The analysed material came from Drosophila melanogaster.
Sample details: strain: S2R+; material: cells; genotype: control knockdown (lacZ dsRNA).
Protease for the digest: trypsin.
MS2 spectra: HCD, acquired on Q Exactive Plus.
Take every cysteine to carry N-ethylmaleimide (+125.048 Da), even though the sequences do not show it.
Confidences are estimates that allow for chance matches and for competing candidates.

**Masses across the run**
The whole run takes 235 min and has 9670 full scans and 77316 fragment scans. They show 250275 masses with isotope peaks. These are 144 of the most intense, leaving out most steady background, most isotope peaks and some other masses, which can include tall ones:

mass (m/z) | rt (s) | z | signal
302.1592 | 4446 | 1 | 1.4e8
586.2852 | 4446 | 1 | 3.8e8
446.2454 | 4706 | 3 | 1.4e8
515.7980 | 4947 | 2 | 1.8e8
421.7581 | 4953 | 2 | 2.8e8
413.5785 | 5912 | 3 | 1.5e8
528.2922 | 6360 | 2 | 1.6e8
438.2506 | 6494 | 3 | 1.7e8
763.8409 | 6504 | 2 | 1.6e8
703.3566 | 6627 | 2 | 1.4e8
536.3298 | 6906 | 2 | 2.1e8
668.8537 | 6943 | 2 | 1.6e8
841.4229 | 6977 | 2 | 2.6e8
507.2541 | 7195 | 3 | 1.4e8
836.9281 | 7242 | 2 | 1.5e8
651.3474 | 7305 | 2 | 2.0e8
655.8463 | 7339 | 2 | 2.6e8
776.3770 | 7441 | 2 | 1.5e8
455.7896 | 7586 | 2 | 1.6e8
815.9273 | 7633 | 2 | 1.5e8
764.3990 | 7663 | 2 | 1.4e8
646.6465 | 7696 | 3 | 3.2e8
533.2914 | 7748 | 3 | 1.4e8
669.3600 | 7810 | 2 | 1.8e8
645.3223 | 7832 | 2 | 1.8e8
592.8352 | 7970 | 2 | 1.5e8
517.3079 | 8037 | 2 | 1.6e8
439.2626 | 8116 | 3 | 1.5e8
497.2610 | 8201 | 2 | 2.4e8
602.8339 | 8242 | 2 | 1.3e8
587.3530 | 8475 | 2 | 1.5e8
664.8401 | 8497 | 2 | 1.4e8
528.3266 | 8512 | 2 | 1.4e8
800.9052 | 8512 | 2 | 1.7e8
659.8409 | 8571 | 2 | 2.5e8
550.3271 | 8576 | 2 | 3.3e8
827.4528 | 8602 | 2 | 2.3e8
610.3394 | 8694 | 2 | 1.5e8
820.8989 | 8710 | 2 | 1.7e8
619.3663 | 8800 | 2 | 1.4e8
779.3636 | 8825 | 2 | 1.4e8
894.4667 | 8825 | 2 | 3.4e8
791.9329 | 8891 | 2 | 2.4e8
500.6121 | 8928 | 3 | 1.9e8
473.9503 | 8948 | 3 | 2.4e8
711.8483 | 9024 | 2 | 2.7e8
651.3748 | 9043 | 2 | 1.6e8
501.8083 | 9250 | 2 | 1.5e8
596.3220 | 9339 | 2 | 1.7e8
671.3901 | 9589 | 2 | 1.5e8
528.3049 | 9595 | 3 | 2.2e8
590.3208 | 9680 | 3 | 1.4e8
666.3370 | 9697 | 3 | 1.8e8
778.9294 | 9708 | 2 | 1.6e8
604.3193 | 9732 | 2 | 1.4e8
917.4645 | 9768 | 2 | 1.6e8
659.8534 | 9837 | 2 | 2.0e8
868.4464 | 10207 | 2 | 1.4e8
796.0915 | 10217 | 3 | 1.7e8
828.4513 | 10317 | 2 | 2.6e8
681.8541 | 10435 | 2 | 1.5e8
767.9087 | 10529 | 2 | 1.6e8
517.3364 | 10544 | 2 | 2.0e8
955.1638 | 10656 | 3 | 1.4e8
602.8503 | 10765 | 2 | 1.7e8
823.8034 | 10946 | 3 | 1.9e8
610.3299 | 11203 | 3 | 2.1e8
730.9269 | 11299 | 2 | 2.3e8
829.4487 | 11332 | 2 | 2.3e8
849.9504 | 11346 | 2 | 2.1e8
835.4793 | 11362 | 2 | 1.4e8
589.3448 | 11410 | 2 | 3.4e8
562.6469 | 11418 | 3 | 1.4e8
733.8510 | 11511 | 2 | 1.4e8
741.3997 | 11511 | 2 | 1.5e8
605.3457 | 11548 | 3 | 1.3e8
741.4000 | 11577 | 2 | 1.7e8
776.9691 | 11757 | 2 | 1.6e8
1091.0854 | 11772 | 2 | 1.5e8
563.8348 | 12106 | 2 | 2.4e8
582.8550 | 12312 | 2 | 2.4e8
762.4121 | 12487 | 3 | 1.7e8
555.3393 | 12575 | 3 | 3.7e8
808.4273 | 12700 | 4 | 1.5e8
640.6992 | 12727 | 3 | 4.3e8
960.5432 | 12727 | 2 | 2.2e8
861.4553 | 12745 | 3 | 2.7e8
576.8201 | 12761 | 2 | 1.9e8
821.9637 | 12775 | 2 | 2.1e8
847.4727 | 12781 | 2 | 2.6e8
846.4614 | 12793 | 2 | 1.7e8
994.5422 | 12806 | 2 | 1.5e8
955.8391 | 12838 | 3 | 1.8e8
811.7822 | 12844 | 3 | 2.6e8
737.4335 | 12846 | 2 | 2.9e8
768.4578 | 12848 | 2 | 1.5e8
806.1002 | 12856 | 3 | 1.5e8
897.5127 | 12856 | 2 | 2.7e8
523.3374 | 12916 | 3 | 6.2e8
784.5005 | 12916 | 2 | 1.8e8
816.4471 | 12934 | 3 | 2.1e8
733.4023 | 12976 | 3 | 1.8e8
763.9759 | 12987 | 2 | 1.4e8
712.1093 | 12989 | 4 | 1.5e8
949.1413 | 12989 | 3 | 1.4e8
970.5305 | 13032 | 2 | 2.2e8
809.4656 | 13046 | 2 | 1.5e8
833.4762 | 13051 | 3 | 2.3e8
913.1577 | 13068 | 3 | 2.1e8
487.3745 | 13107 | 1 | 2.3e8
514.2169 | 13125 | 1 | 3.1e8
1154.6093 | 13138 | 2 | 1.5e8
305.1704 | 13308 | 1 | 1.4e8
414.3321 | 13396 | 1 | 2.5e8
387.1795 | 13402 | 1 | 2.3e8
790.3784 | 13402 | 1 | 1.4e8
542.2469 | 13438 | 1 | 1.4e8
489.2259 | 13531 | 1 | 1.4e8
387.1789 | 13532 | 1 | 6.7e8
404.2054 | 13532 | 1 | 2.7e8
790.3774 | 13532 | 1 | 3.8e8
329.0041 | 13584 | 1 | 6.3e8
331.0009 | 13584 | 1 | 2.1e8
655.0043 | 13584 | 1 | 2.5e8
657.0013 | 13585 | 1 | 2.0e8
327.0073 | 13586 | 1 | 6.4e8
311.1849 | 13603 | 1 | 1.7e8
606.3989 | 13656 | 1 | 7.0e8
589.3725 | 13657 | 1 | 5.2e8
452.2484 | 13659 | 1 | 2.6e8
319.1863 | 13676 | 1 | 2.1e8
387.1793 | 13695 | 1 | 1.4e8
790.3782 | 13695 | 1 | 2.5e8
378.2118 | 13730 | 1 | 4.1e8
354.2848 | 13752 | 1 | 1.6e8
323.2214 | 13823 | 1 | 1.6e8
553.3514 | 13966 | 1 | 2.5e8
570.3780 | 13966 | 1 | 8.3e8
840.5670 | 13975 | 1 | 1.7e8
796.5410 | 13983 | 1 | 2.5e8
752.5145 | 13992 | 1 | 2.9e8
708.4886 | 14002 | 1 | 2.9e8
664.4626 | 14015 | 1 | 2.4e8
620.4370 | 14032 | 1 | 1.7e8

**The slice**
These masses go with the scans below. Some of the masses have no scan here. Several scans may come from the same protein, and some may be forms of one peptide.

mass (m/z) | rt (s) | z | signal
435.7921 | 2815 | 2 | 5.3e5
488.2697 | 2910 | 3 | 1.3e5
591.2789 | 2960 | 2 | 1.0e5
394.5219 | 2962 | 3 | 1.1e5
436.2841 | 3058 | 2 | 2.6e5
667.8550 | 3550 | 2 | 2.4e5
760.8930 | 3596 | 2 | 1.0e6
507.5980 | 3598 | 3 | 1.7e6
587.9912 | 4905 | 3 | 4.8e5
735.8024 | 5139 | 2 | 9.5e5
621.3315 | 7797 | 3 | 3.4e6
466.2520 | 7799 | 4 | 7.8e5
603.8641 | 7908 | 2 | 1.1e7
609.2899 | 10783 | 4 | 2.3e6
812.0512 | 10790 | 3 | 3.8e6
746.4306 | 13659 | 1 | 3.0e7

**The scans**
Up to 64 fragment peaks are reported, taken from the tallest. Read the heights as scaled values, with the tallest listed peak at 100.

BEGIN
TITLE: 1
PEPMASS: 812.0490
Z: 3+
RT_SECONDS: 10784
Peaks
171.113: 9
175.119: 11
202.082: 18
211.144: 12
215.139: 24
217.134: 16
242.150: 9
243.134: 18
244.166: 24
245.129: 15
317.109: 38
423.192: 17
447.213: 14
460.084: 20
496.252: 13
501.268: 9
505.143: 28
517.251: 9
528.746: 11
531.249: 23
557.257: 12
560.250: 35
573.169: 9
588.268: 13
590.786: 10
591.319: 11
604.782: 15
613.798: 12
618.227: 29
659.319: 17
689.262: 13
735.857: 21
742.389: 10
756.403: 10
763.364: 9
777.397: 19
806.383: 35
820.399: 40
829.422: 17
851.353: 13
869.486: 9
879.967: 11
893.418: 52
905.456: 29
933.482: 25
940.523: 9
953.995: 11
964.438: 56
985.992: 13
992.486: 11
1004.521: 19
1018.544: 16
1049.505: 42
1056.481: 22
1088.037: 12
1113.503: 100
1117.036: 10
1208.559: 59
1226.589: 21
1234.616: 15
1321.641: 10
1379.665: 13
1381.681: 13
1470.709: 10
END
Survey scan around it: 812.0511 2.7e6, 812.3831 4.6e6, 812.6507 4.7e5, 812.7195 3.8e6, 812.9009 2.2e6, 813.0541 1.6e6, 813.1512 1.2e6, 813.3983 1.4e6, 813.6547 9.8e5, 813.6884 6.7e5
Annotation: 423.192 = y3, 560.250 = y4, 659.319 = y5, 806.383 = y6, 893.418 = y7, 447.213 = y7^2, 1056.481 = y8, 528.746 = y8^2, 1113.503 = y9, 557.257 = y9^2, 1226.589 = y10, 613.798 = y10^2, 1470.709 = y12, 735.857 = y12^2, 985.992 = y17^2, 1117.036 = y19^2, 202.082 = b2, 317.109 = b3, 851.353 = b8, 964.438 = b9, 531.249 = b10^2, 1208.559 = b11, 604.782 = b11^2, 1321.641 = b12, 496.252 = y4-CH4SO, 742.389 = y6-CH4SO, 829.422 = y7-CH4SO, 992.486 = y8-CH4SO, 1049.505 = y9-CH4SO, 905.456 = y15-NH3^2, 953.995 = y17-CH4SO^2, 171.113 = internal-IG, 211.144 = internal-LP, 217.134 = internal-PF-CO, 245.129 = internal-PF
Possible peptides:
  SNDFSGKDLPFIGYSFVHM[+15.9949]EK, 99%
Looks chimeric with: CM[+15.9949]ELALGDVM[+15.9949]NIR, charge 2, m/z 811.37; its peaks: 175.119 = y1, 505.143 = b3, 618.227 = b4, 689.262 = b5, 820.399 = y7, 933.482 = y8, 1004.521 = y9

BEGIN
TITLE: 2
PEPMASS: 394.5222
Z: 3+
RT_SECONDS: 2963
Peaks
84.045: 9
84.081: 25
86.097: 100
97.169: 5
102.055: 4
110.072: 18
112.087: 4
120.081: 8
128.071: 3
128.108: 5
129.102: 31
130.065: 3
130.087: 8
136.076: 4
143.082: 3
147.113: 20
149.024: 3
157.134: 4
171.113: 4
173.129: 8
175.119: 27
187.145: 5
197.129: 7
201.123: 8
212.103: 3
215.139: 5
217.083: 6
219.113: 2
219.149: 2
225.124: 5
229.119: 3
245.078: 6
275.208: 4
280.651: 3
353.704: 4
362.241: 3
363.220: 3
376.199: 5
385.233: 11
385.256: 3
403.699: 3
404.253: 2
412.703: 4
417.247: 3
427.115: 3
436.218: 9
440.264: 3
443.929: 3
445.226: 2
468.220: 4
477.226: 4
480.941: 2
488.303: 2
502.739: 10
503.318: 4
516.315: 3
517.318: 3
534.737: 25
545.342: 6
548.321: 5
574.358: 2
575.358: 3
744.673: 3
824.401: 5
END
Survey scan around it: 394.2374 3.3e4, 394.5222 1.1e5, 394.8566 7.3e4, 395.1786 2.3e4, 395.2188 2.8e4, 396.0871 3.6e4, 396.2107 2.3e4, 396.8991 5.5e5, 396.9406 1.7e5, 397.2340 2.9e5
Annotation: 147.113 = y1, 275.208 = y2, 362.241 = y3, 548.321 = y4, 824.401 = y6, 412.703 = y6^2, 477.226 = y7^2, 534.737 = y8^2, 229.119 = b2, 129.102 = y1-H2O, 130.087 = y1-NH3, 403.699 = y6-H2O^2, 445.226 = y7-CH4SO^2, 468.220 = y7-H2O^2, 502.739 = y8-CH4SO^2, 201.123 = a2, 84.045 = Imm-E-H2O, 84.081 = Imm-K-NH3, 86.097 = Imm-L/I, 102.055 = Imm-E
Possible peptides:
  IDEEM[+15.9949]WSKK, 99%

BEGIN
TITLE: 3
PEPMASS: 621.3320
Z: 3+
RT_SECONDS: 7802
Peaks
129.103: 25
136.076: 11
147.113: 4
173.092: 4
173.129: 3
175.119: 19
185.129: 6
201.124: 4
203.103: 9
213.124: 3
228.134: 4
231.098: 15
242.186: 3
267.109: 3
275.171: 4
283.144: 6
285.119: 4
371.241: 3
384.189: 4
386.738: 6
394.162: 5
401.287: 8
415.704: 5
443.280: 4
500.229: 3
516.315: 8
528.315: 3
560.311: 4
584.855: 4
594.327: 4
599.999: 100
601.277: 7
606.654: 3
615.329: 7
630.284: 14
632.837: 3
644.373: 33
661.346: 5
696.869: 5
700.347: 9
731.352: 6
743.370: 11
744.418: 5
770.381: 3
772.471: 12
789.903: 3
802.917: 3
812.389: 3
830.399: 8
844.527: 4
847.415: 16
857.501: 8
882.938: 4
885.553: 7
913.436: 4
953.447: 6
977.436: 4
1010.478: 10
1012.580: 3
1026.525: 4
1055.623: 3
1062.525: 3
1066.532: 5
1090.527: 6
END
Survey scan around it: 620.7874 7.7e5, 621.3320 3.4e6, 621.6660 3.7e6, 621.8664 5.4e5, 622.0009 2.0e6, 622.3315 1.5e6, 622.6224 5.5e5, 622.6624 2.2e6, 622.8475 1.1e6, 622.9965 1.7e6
Annotation: 175.119 = y1, 401.287 = y3, 516.315 = y4, 644.373 = y5, 772.471 = y6, 386.738 = y6^2, 885.553 = y7, 443.280 = y7^2, 560.311 = y9^2, 802.917 = y13^2, 630.284 = b5, 743.370 = b6, 830.399 = b7, 415.704 = b7^2, 977.436 = b8, 1090.527 = b9, 731.352 = b12^2, 1055.623 = y9-CH4SO, 528.315 = y9-CH4SO^2, 812.389 = b7-H2O, 913.436 = b8-CH4SO, 1026.525 = b9-CH4SO, 1062.525 = a9, 599.999 = parent-CH4SO^3, 615.329 = parent-H2O^3
Possible peptides:
  TRENEISM[+15.9949]LKQDLLR, 99%

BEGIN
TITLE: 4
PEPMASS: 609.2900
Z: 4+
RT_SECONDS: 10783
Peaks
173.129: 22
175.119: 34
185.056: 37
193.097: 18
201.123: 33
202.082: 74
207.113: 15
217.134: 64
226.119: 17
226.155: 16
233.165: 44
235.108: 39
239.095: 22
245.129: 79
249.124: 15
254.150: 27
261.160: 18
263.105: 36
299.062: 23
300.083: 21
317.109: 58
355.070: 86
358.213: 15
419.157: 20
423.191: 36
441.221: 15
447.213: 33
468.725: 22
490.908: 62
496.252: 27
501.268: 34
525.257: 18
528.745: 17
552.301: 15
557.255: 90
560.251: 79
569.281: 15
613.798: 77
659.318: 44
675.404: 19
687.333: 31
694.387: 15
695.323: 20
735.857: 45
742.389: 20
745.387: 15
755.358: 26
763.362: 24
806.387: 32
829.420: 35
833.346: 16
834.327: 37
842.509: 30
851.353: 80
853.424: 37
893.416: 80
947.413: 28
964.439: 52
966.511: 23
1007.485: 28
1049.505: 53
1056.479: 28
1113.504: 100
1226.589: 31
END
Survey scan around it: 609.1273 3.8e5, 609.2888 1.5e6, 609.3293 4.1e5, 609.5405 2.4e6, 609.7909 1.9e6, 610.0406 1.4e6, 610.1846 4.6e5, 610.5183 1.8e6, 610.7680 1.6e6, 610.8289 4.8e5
Same neutral mass as scan 1, in a different charge state and at about the same time. The peaks in common include scan 1's y7^2, y8, y8^2, y9, y9^2, y10, y10^2 and y12^2.
Annotation: 423.191 = y3, 560.251 = y4, 659.318 = y5, 806.387 = y6, 893.416 = y7, 447.213 = y7^2, 1056.479 = y8, 528.745 = y8^2, 1113.504 = y9, 557.255 = y9^2, 1226.589 = y10, 613.798 = y10^2, 687.333 = y11^2, 735.857 = y12^2, 490.908 = y12^3, 202.082 = b2, 317.109 = b3, 851.353 = b8, 964.439 = b9, 496.252 = y4-CH4SO, 742.389 = y6-CH4SO, 829.420 = y7-CH4SO, 1049.505 = y9-CH4SO, 525.257 = y9-CH4SO^2, 185.056 = b2-NH3, 300.083 = b3-NH3, 833.346 = b8-H2O, 834.327 = b8-NH3, 947.413 = b9-NH3, 207.113 = internal-FS-CO, 217.134 = internal-PF-CO, 233.165 = internal-FI-CO, 235.108 = internal-FS, 245.129 = internal-PF, 261.160 = internal-FI, 358.213 = internal-LPF
Possible peptides:
  SNDFSGKDLPFIGYSFVHM[+15.9949]EK, 99%

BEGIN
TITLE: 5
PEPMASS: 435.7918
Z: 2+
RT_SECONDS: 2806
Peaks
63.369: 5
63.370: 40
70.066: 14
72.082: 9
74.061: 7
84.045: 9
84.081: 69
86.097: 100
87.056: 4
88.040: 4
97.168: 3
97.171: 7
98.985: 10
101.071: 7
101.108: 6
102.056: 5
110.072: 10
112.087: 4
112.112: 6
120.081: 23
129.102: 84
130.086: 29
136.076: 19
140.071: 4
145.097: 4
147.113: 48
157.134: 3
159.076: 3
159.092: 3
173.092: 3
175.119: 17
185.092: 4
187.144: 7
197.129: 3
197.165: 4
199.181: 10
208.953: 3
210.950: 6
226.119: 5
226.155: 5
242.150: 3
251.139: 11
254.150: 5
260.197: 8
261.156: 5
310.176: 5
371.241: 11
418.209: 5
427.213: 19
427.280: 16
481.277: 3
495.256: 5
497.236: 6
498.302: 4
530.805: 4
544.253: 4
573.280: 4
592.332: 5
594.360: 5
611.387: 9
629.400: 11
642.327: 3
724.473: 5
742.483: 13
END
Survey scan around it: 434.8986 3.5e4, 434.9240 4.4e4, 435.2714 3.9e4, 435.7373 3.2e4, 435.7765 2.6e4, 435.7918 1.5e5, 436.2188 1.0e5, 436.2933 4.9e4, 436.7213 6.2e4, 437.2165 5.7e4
Annotation: 147.113 = y1, 260.197 = y2, 629.400 = y5, 742.483 = y6, 498.302 = b4, 611.387 = b5, 724.473 = b6, 129.102 = y1-H2O, 130.086 = y1-NH3, 481.277 = b4-NH3, 594.360 = b5-NH3, 101.108 = a1, 427.280 = parent-NH3^2, 84.045 = Imm-Q-NH3, 84.081 = Imm-K-NH3, 86.097 = Imm-L/I, 101.071 = Imm-Q
Possible peptides:
  KLQQIIK, 95%

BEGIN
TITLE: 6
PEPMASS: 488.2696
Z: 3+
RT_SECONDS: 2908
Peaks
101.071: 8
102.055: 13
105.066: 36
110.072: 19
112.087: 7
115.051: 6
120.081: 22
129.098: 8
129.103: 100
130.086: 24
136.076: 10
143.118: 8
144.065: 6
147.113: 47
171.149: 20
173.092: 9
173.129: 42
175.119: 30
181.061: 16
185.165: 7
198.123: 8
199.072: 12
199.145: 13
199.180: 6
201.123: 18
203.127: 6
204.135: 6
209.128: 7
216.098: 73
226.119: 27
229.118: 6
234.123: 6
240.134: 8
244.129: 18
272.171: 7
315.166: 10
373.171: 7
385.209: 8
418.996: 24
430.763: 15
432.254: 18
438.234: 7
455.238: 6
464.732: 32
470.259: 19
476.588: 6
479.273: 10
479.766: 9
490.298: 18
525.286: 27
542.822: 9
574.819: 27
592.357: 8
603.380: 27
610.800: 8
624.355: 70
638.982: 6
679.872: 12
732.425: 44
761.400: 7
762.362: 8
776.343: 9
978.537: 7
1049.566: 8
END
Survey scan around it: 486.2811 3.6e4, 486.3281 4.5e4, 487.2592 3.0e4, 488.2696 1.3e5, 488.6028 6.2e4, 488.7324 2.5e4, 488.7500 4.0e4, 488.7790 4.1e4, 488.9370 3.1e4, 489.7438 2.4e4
Annotation: 147.113 = y1, 432.254 = y7^2, 978.537 = y8, 1049.566 = y9, 525.286 = y9^2, 574.819 = y10^2, 624.355 = y11^2, 216.098 = b2, 315.166 = b3, 129.103 = y1-H2O, 130.086 = y1-NH3, 542.822 = y10-CH4SO^2, 592.357 = y11-CH4SO^2, 679.872 = y12-NH3^2, 199.072 = b2-NH3, 464.732 = b9-H2O^2, 385.209 = internal-VVAD, 101.071 = Imm-Q, 102.055 = Imm-E
Possible peptides:
  SQVVADAKM[+15.9949]EIKK, 99%

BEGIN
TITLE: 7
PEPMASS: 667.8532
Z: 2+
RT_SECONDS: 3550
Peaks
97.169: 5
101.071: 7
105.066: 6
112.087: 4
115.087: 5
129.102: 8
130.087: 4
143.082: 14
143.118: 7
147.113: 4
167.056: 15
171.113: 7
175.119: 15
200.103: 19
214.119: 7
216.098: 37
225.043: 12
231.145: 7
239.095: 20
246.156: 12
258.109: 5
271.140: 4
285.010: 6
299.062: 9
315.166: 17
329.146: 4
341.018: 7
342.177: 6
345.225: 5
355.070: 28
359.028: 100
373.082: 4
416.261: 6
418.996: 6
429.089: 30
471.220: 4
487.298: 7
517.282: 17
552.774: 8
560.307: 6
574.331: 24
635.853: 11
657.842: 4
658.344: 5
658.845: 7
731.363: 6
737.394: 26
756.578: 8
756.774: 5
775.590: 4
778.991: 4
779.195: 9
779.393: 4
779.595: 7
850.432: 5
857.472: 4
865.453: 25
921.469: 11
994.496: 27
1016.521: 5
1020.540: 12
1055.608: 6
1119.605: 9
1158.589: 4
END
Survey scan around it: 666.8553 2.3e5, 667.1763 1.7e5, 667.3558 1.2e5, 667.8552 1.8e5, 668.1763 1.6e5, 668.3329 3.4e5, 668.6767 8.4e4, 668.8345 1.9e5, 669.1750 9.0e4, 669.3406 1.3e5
Relative to scan 6, the neutral mass is about 128.10 Da lighter. Shared peaks include that scan's b2, b3 and y1. Moved by the same mass, divided by the ion's charge: scan 6's y8 to 850.432 (y7 here), y9 to 921.469 (y8 here), y11^2 to 560.307 (y10^2 here).
Annotation: 147.113 = y1, 850.432 = y7, 921.469 = y8, 1020.540 = y9, 1119.605 = y10, 560.307 = y10^2, 216.098 = b2, 315.166 = b3, 129.102 = y1-H2O, 130.087 = y1-NH3, 857.472 = y8-CH4SO, 1055.608 = y10-CH4SO, 635.853 = parent-CH4SO^2, 658.845 = parent-H2O^2, 101.071 = Imm-Q
Possible peptides:
  SQVVADAKM[+15.9949]EIK, 90%

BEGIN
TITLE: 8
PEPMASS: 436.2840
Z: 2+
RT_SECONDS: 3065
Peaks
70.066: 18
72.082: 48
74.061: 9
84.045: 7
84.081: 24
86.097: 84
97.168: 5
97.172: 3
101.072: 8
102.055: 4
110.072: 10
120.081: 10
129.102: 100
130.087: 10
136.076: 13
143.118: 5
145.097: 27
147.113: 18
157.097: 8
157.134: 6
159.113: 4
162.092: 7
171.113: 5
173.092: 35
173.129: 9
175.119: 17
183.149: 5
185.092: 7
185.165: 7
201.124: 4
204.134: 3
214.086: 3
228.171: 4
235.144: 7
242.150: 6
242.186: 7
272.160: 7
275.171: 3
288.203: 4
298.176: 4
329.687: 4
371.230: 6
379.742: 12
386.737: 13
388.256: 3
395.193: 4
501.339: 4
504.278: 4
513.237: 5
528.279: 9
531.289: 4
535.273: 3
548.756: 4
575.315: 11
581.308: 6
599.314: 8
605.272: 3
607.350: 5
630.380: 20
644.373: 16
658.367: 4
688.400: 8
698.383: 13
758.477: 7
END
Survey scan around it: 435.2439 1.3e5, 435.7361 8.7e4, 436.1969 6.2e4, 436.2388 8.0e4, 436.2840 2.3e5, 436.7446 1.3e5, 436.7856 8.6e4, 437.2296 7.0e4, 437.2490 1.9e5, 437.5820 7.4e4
Annotation: 147.113 = y1, 275.171 = y2, 388.256 = y3, 501.339 = y4, 630.380 = y5, 758.477 = y6, 379.742 = y6^2, 242.186 = b2, 371.230 = b3, 129.102 = y1-H2O, 130.087 = y1-NH3, 84.045 = Imm-E-H2O, 84.081 = Imm-K-NH3, 86.097 = Imm-L/I, 101.072 = Imm-Q, 102.055 = Imm-E
Possible peptides:
  LKELLQK, 98%
Looks chimeric with: SPIATEVR, charge 2, m/z 436.75; its peaks: 175.119 = y1, 185.092 = b2, 298.176 = b3, 504.278 = y4, 575.315 = y5, 688.400 = y6

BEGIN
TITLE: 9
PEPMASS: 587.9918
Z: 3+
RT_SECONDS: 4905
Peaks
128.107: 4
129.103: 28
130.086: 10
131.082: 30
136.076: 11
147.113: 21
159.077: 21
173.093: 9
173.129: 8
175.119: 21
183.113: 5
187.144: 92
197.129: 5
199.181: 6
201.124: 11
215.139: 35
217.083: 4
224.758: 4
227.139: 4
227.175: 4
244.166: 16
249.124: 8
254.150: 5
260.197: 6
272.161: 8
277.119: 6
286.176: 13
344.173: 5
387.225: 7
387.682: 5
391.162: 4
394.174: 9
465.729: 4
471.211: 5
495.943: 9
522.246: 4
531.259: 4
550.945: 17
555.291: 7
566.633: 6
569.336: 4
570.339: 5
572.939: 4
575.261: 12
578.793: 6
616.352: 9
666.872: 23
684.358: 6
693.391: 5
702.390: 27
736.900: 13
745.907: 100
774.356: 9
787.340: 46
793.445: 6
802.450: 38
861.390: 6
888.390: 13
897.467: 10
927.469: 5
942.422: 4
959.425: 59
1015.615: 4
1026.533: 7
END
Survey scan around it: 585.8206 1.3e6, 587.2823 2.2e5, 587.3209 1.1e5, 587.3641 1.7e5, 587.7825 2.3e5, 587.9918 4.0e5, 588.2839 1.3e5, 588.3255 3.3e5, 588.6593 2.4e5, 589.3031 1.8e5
Annotation: 147.113 = y1, 260.197 = y2, 1015.615 = y8, 616.352 = y10^2, 666.872 = y11^2, 702.390 = y12^2, 745.907 = y13^2, 802.450 = y14^2, 159.077 = b2, 272.161 = b3, 129.103 = y1-H2O, 130.086 = y1-NH3, 693.391 = y12-H2O^2, 736.900 = y13-H2O^2, 793.445 = y14-H2O^2, 254.150 = b3-H2O, 131.082 = a2, 244.166 = a3
Possible peptides:
  SAISATTDEKLQEKLK, 99%
Looks chimeric with: TIATPDACTR, charge 2, m/z 587.28; its peaks: 175.119 = y1, 215.139 = b2, 286.176 = b3, 387.225 = b4, 575.261 = y4, 787.340 = y6, 888.390 = y7, 959.425 = y8

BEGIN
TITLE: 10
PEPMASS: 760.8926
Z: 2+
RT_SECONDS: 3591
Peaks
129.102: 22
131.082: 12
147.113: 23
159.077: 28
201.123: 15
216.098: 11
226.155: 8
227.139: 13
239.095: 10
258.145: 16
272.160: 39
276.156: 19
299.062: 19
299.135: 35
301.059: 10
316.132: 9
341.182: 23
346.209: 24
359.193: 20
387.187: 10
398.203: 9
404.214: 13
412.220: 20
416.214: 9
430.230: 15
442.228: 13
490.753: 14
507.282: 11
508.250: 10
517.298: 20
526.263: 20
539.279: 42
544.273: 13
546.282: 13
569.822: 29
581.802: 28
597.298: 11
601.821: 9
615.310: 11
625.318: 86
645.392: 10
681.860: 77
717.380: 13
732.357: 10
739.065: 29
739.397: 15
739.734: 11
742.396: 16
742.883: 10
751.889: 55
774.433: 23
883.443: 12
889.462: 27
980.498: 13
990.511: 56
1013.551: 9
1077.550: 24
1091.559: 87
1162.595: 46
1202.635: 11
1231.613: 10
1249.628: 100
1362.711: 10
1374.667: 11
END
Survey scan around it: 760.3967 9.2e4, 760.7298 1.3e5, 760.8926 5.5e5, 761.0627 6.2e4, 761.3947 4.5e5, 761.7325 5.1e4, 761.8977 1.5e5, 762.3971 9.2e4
Compared with scan 9, this peptide measures about 241.18 Da lighter. Shared peaks include that scan's b2, b3 and y1. Moved by the same mass, divided by the ion's charge: scan 9's y8 to 774.433 (y6 here), y11^2 to 546.282 (y9^2 here), y12^2 to 581.802 (y10^2 here), y13^2 to 625.318 (y11^2 here), y14^2 to 681.860 (y12^2 here).
Annotation: 147.113 = y1, 276.156 = y2, 404.214 = y3, 517.298 = y4, 645.392 = y5, 774.433 = y6, 889.462 = y7, 990.511 = y8, 1091.559 = y9, 546.282 = y9^2, 1162.595 = y10, 581.802 = y10^2, 1249.628 = y11, 625.318 = y11^2, 1362.711 = y12, 681.860 = y12^2, 717.380 = y13^2, 159.077 = b2, 272.160 = b3, 359.193 = b4, 430.230 = b5, 1374.667 = b13, 129.102 = y1-H2O, 258.145 = y2-H2O, 387.187 = y3-NH3, 1231.613 = y11-H2O, 341.182 = b4-H2O, 412.220 = b5-H2O, 131.082 = a2, 751.889 = parent-H2O^2, 201.123 = internal-IS
Possible peptides:
  SAISATTDEKLQEK, 99%
Looks chimeric with: KPGGAGPPPKPAM[+15.9949]PPPPAGAAM[+15.9949]PR, charge 3, m/z 760.40; its peaks: 226.155 = b2, 883.443 = y9, 980.498 = y10, 1077.550 = y11, 1202.635 = b13

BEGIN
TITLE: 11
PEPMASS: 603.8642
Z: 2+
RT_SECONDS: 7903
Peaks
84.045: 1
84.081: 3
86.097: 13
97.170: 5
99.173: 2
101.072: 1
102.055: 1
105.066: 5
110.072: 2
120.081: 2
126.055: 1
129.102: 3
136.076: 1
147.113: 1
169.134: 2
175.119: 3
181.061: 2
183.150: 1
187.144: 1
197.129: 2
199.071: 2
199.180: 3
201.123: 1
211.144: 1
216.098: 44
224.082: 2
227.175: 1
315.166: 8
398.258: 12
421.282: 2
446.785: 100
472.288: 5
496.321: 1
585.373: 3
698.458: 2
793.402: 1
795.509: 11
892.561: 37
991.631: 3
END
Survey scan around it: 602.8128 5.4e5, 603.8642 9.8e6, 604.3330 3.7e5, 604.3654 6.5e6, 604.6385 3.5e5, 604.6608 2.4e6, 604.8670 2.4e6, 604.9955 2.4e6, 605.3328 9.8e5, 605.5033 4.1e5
Annotation: 175.119 = y1, 472.288 = y4, 585.373 = y5, 698.458 = y6, 795.509 = y7, 398.258 = y7^2, 892.561 = y8, 446.785 = y8^2, 991.631 = y9, 496.321 = y9^2, 216.098 = b2, 315.166 = b3, 199.071 = b2-NH3, 169.134 = internal-VP-CO, 183.150 = internal-PI-CO, 197.129 = internal-VP, 199.180 = internal-II-CO, 201.123 = internal-TV, 211.144 = internal-PI, 227.175 = internal-II, 421.282 = internal-PPII, 84.045 = Imm-Q-NH3, 86.097 = Imm-L/I, 101.072 = Imm-Q
Possible peptides:
  SQVPPIIPTVR, 99%

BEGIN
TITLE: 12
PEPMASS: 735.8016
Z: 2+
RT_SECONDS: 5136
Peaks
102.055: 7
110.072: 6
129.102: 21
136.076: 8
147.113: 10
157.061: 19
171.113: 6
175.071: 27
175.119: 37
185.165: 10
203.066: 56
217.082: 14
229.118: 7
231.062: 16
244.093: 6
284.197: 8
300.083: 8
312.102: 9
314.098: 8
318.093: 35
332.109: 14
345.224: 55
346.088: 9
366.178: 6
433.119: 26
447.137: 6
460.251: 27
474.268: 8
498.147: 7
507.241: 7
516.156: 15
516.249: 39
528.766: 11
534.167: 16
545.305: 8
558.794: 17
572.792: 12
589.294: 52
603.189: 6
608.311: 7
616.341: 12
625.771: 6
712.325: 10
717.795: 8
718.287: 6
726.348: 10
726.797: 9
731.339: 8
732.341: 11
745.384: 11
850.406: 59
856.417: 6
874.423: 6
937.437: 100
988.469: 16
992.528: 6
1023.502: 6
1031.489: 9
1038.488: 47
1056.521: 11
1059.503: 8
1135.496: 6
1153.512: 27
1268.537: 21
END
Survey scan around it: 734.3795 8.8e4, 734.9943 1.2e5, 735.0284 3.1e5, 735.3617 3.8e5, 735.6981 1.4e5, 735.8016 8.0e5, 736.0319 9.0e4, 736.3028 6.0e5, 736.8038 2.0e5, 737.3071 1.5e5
Annotation: 175.119 = y1, 345.224 = y3, 460.251 = y4, 589.294 = y5, 850.406 = y7, 937.437 = y8, 1038.488 = y9, 1153.512 = y10, 1268.537 = y11, 203.066 = b2, 318.093 = b3, 433.119 = b4, 534.167 = b5, 1135.496 = y10-H2O, 625.771 = y11-H2O^2, 300.083 = b3-H2O, 516.156 = b5-H2O, 603.189 = b6-H2O, 175.071 = a2, 726.797 = parent-H2O^2, 171.113 = internal-GI, 217.082 = internal-DT, 231.062 = internal-DD, 314.098 = internal-DDT-H2O, 332.109 = internal-DDT, 346.088 = internal-DDD, 447.137 = internal-DDDT, 102.055 = Imm-E
Possible peptides:
  SDDDTSNFEDGIR, 99%

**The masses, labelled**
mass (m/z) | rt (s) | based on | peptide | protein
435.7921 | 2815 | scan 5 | KLQQIIK | sti
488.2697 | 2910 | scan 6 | SQVVADAKM[+15.9949]EIKK | sti
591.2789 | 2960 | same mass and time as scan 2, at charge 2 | IDEEM[+15.9949]WSKK | sti
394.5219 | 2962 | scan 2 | IDEEM[+15.9949]WSKK | sti
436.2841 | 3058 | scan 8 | LKELLQK | sti
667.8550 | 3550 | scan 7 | SQVVADAKM[+15.9949]EIK | sti
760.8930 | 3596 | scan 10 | SAISATTDEKLQEK | sti
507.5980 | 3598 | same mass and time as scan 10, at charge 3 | SAISATTDEKLQEK | sti
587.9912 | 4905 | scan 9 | SAISATTDEKLQEKLK | sti
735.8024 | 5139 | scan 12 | SDDDTSNFEDGIR | sti
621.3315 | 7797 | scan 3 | TRENEISM[+15.9949]LKQDLLR | sti
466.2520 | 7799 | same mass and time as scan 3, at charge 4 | TRENEISM[+15.9949]LKQDLLR | sti
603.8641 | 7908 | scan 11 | SQVPPIIPTVR | sti
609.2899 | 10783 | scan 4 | SNDFSGKDLPFIGYSFVHM[+15.9949]EK | sti
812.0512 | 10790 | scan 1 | SNDFSGKDLPFIGYSFVHM[+15.9949]EK | sti
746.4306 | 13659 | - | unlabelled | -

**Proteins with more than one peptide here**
- Scans 1, 2, 3, 4, 5, 6, 7, 8, 9, 10, 11 and 12: 11 peptides of non-specific serine/threonine protein kinase (sti, M9PI41). These scans cover residues 393-416, 436-477, 480-494, 506-524 and 546-554 of its 1858 residues.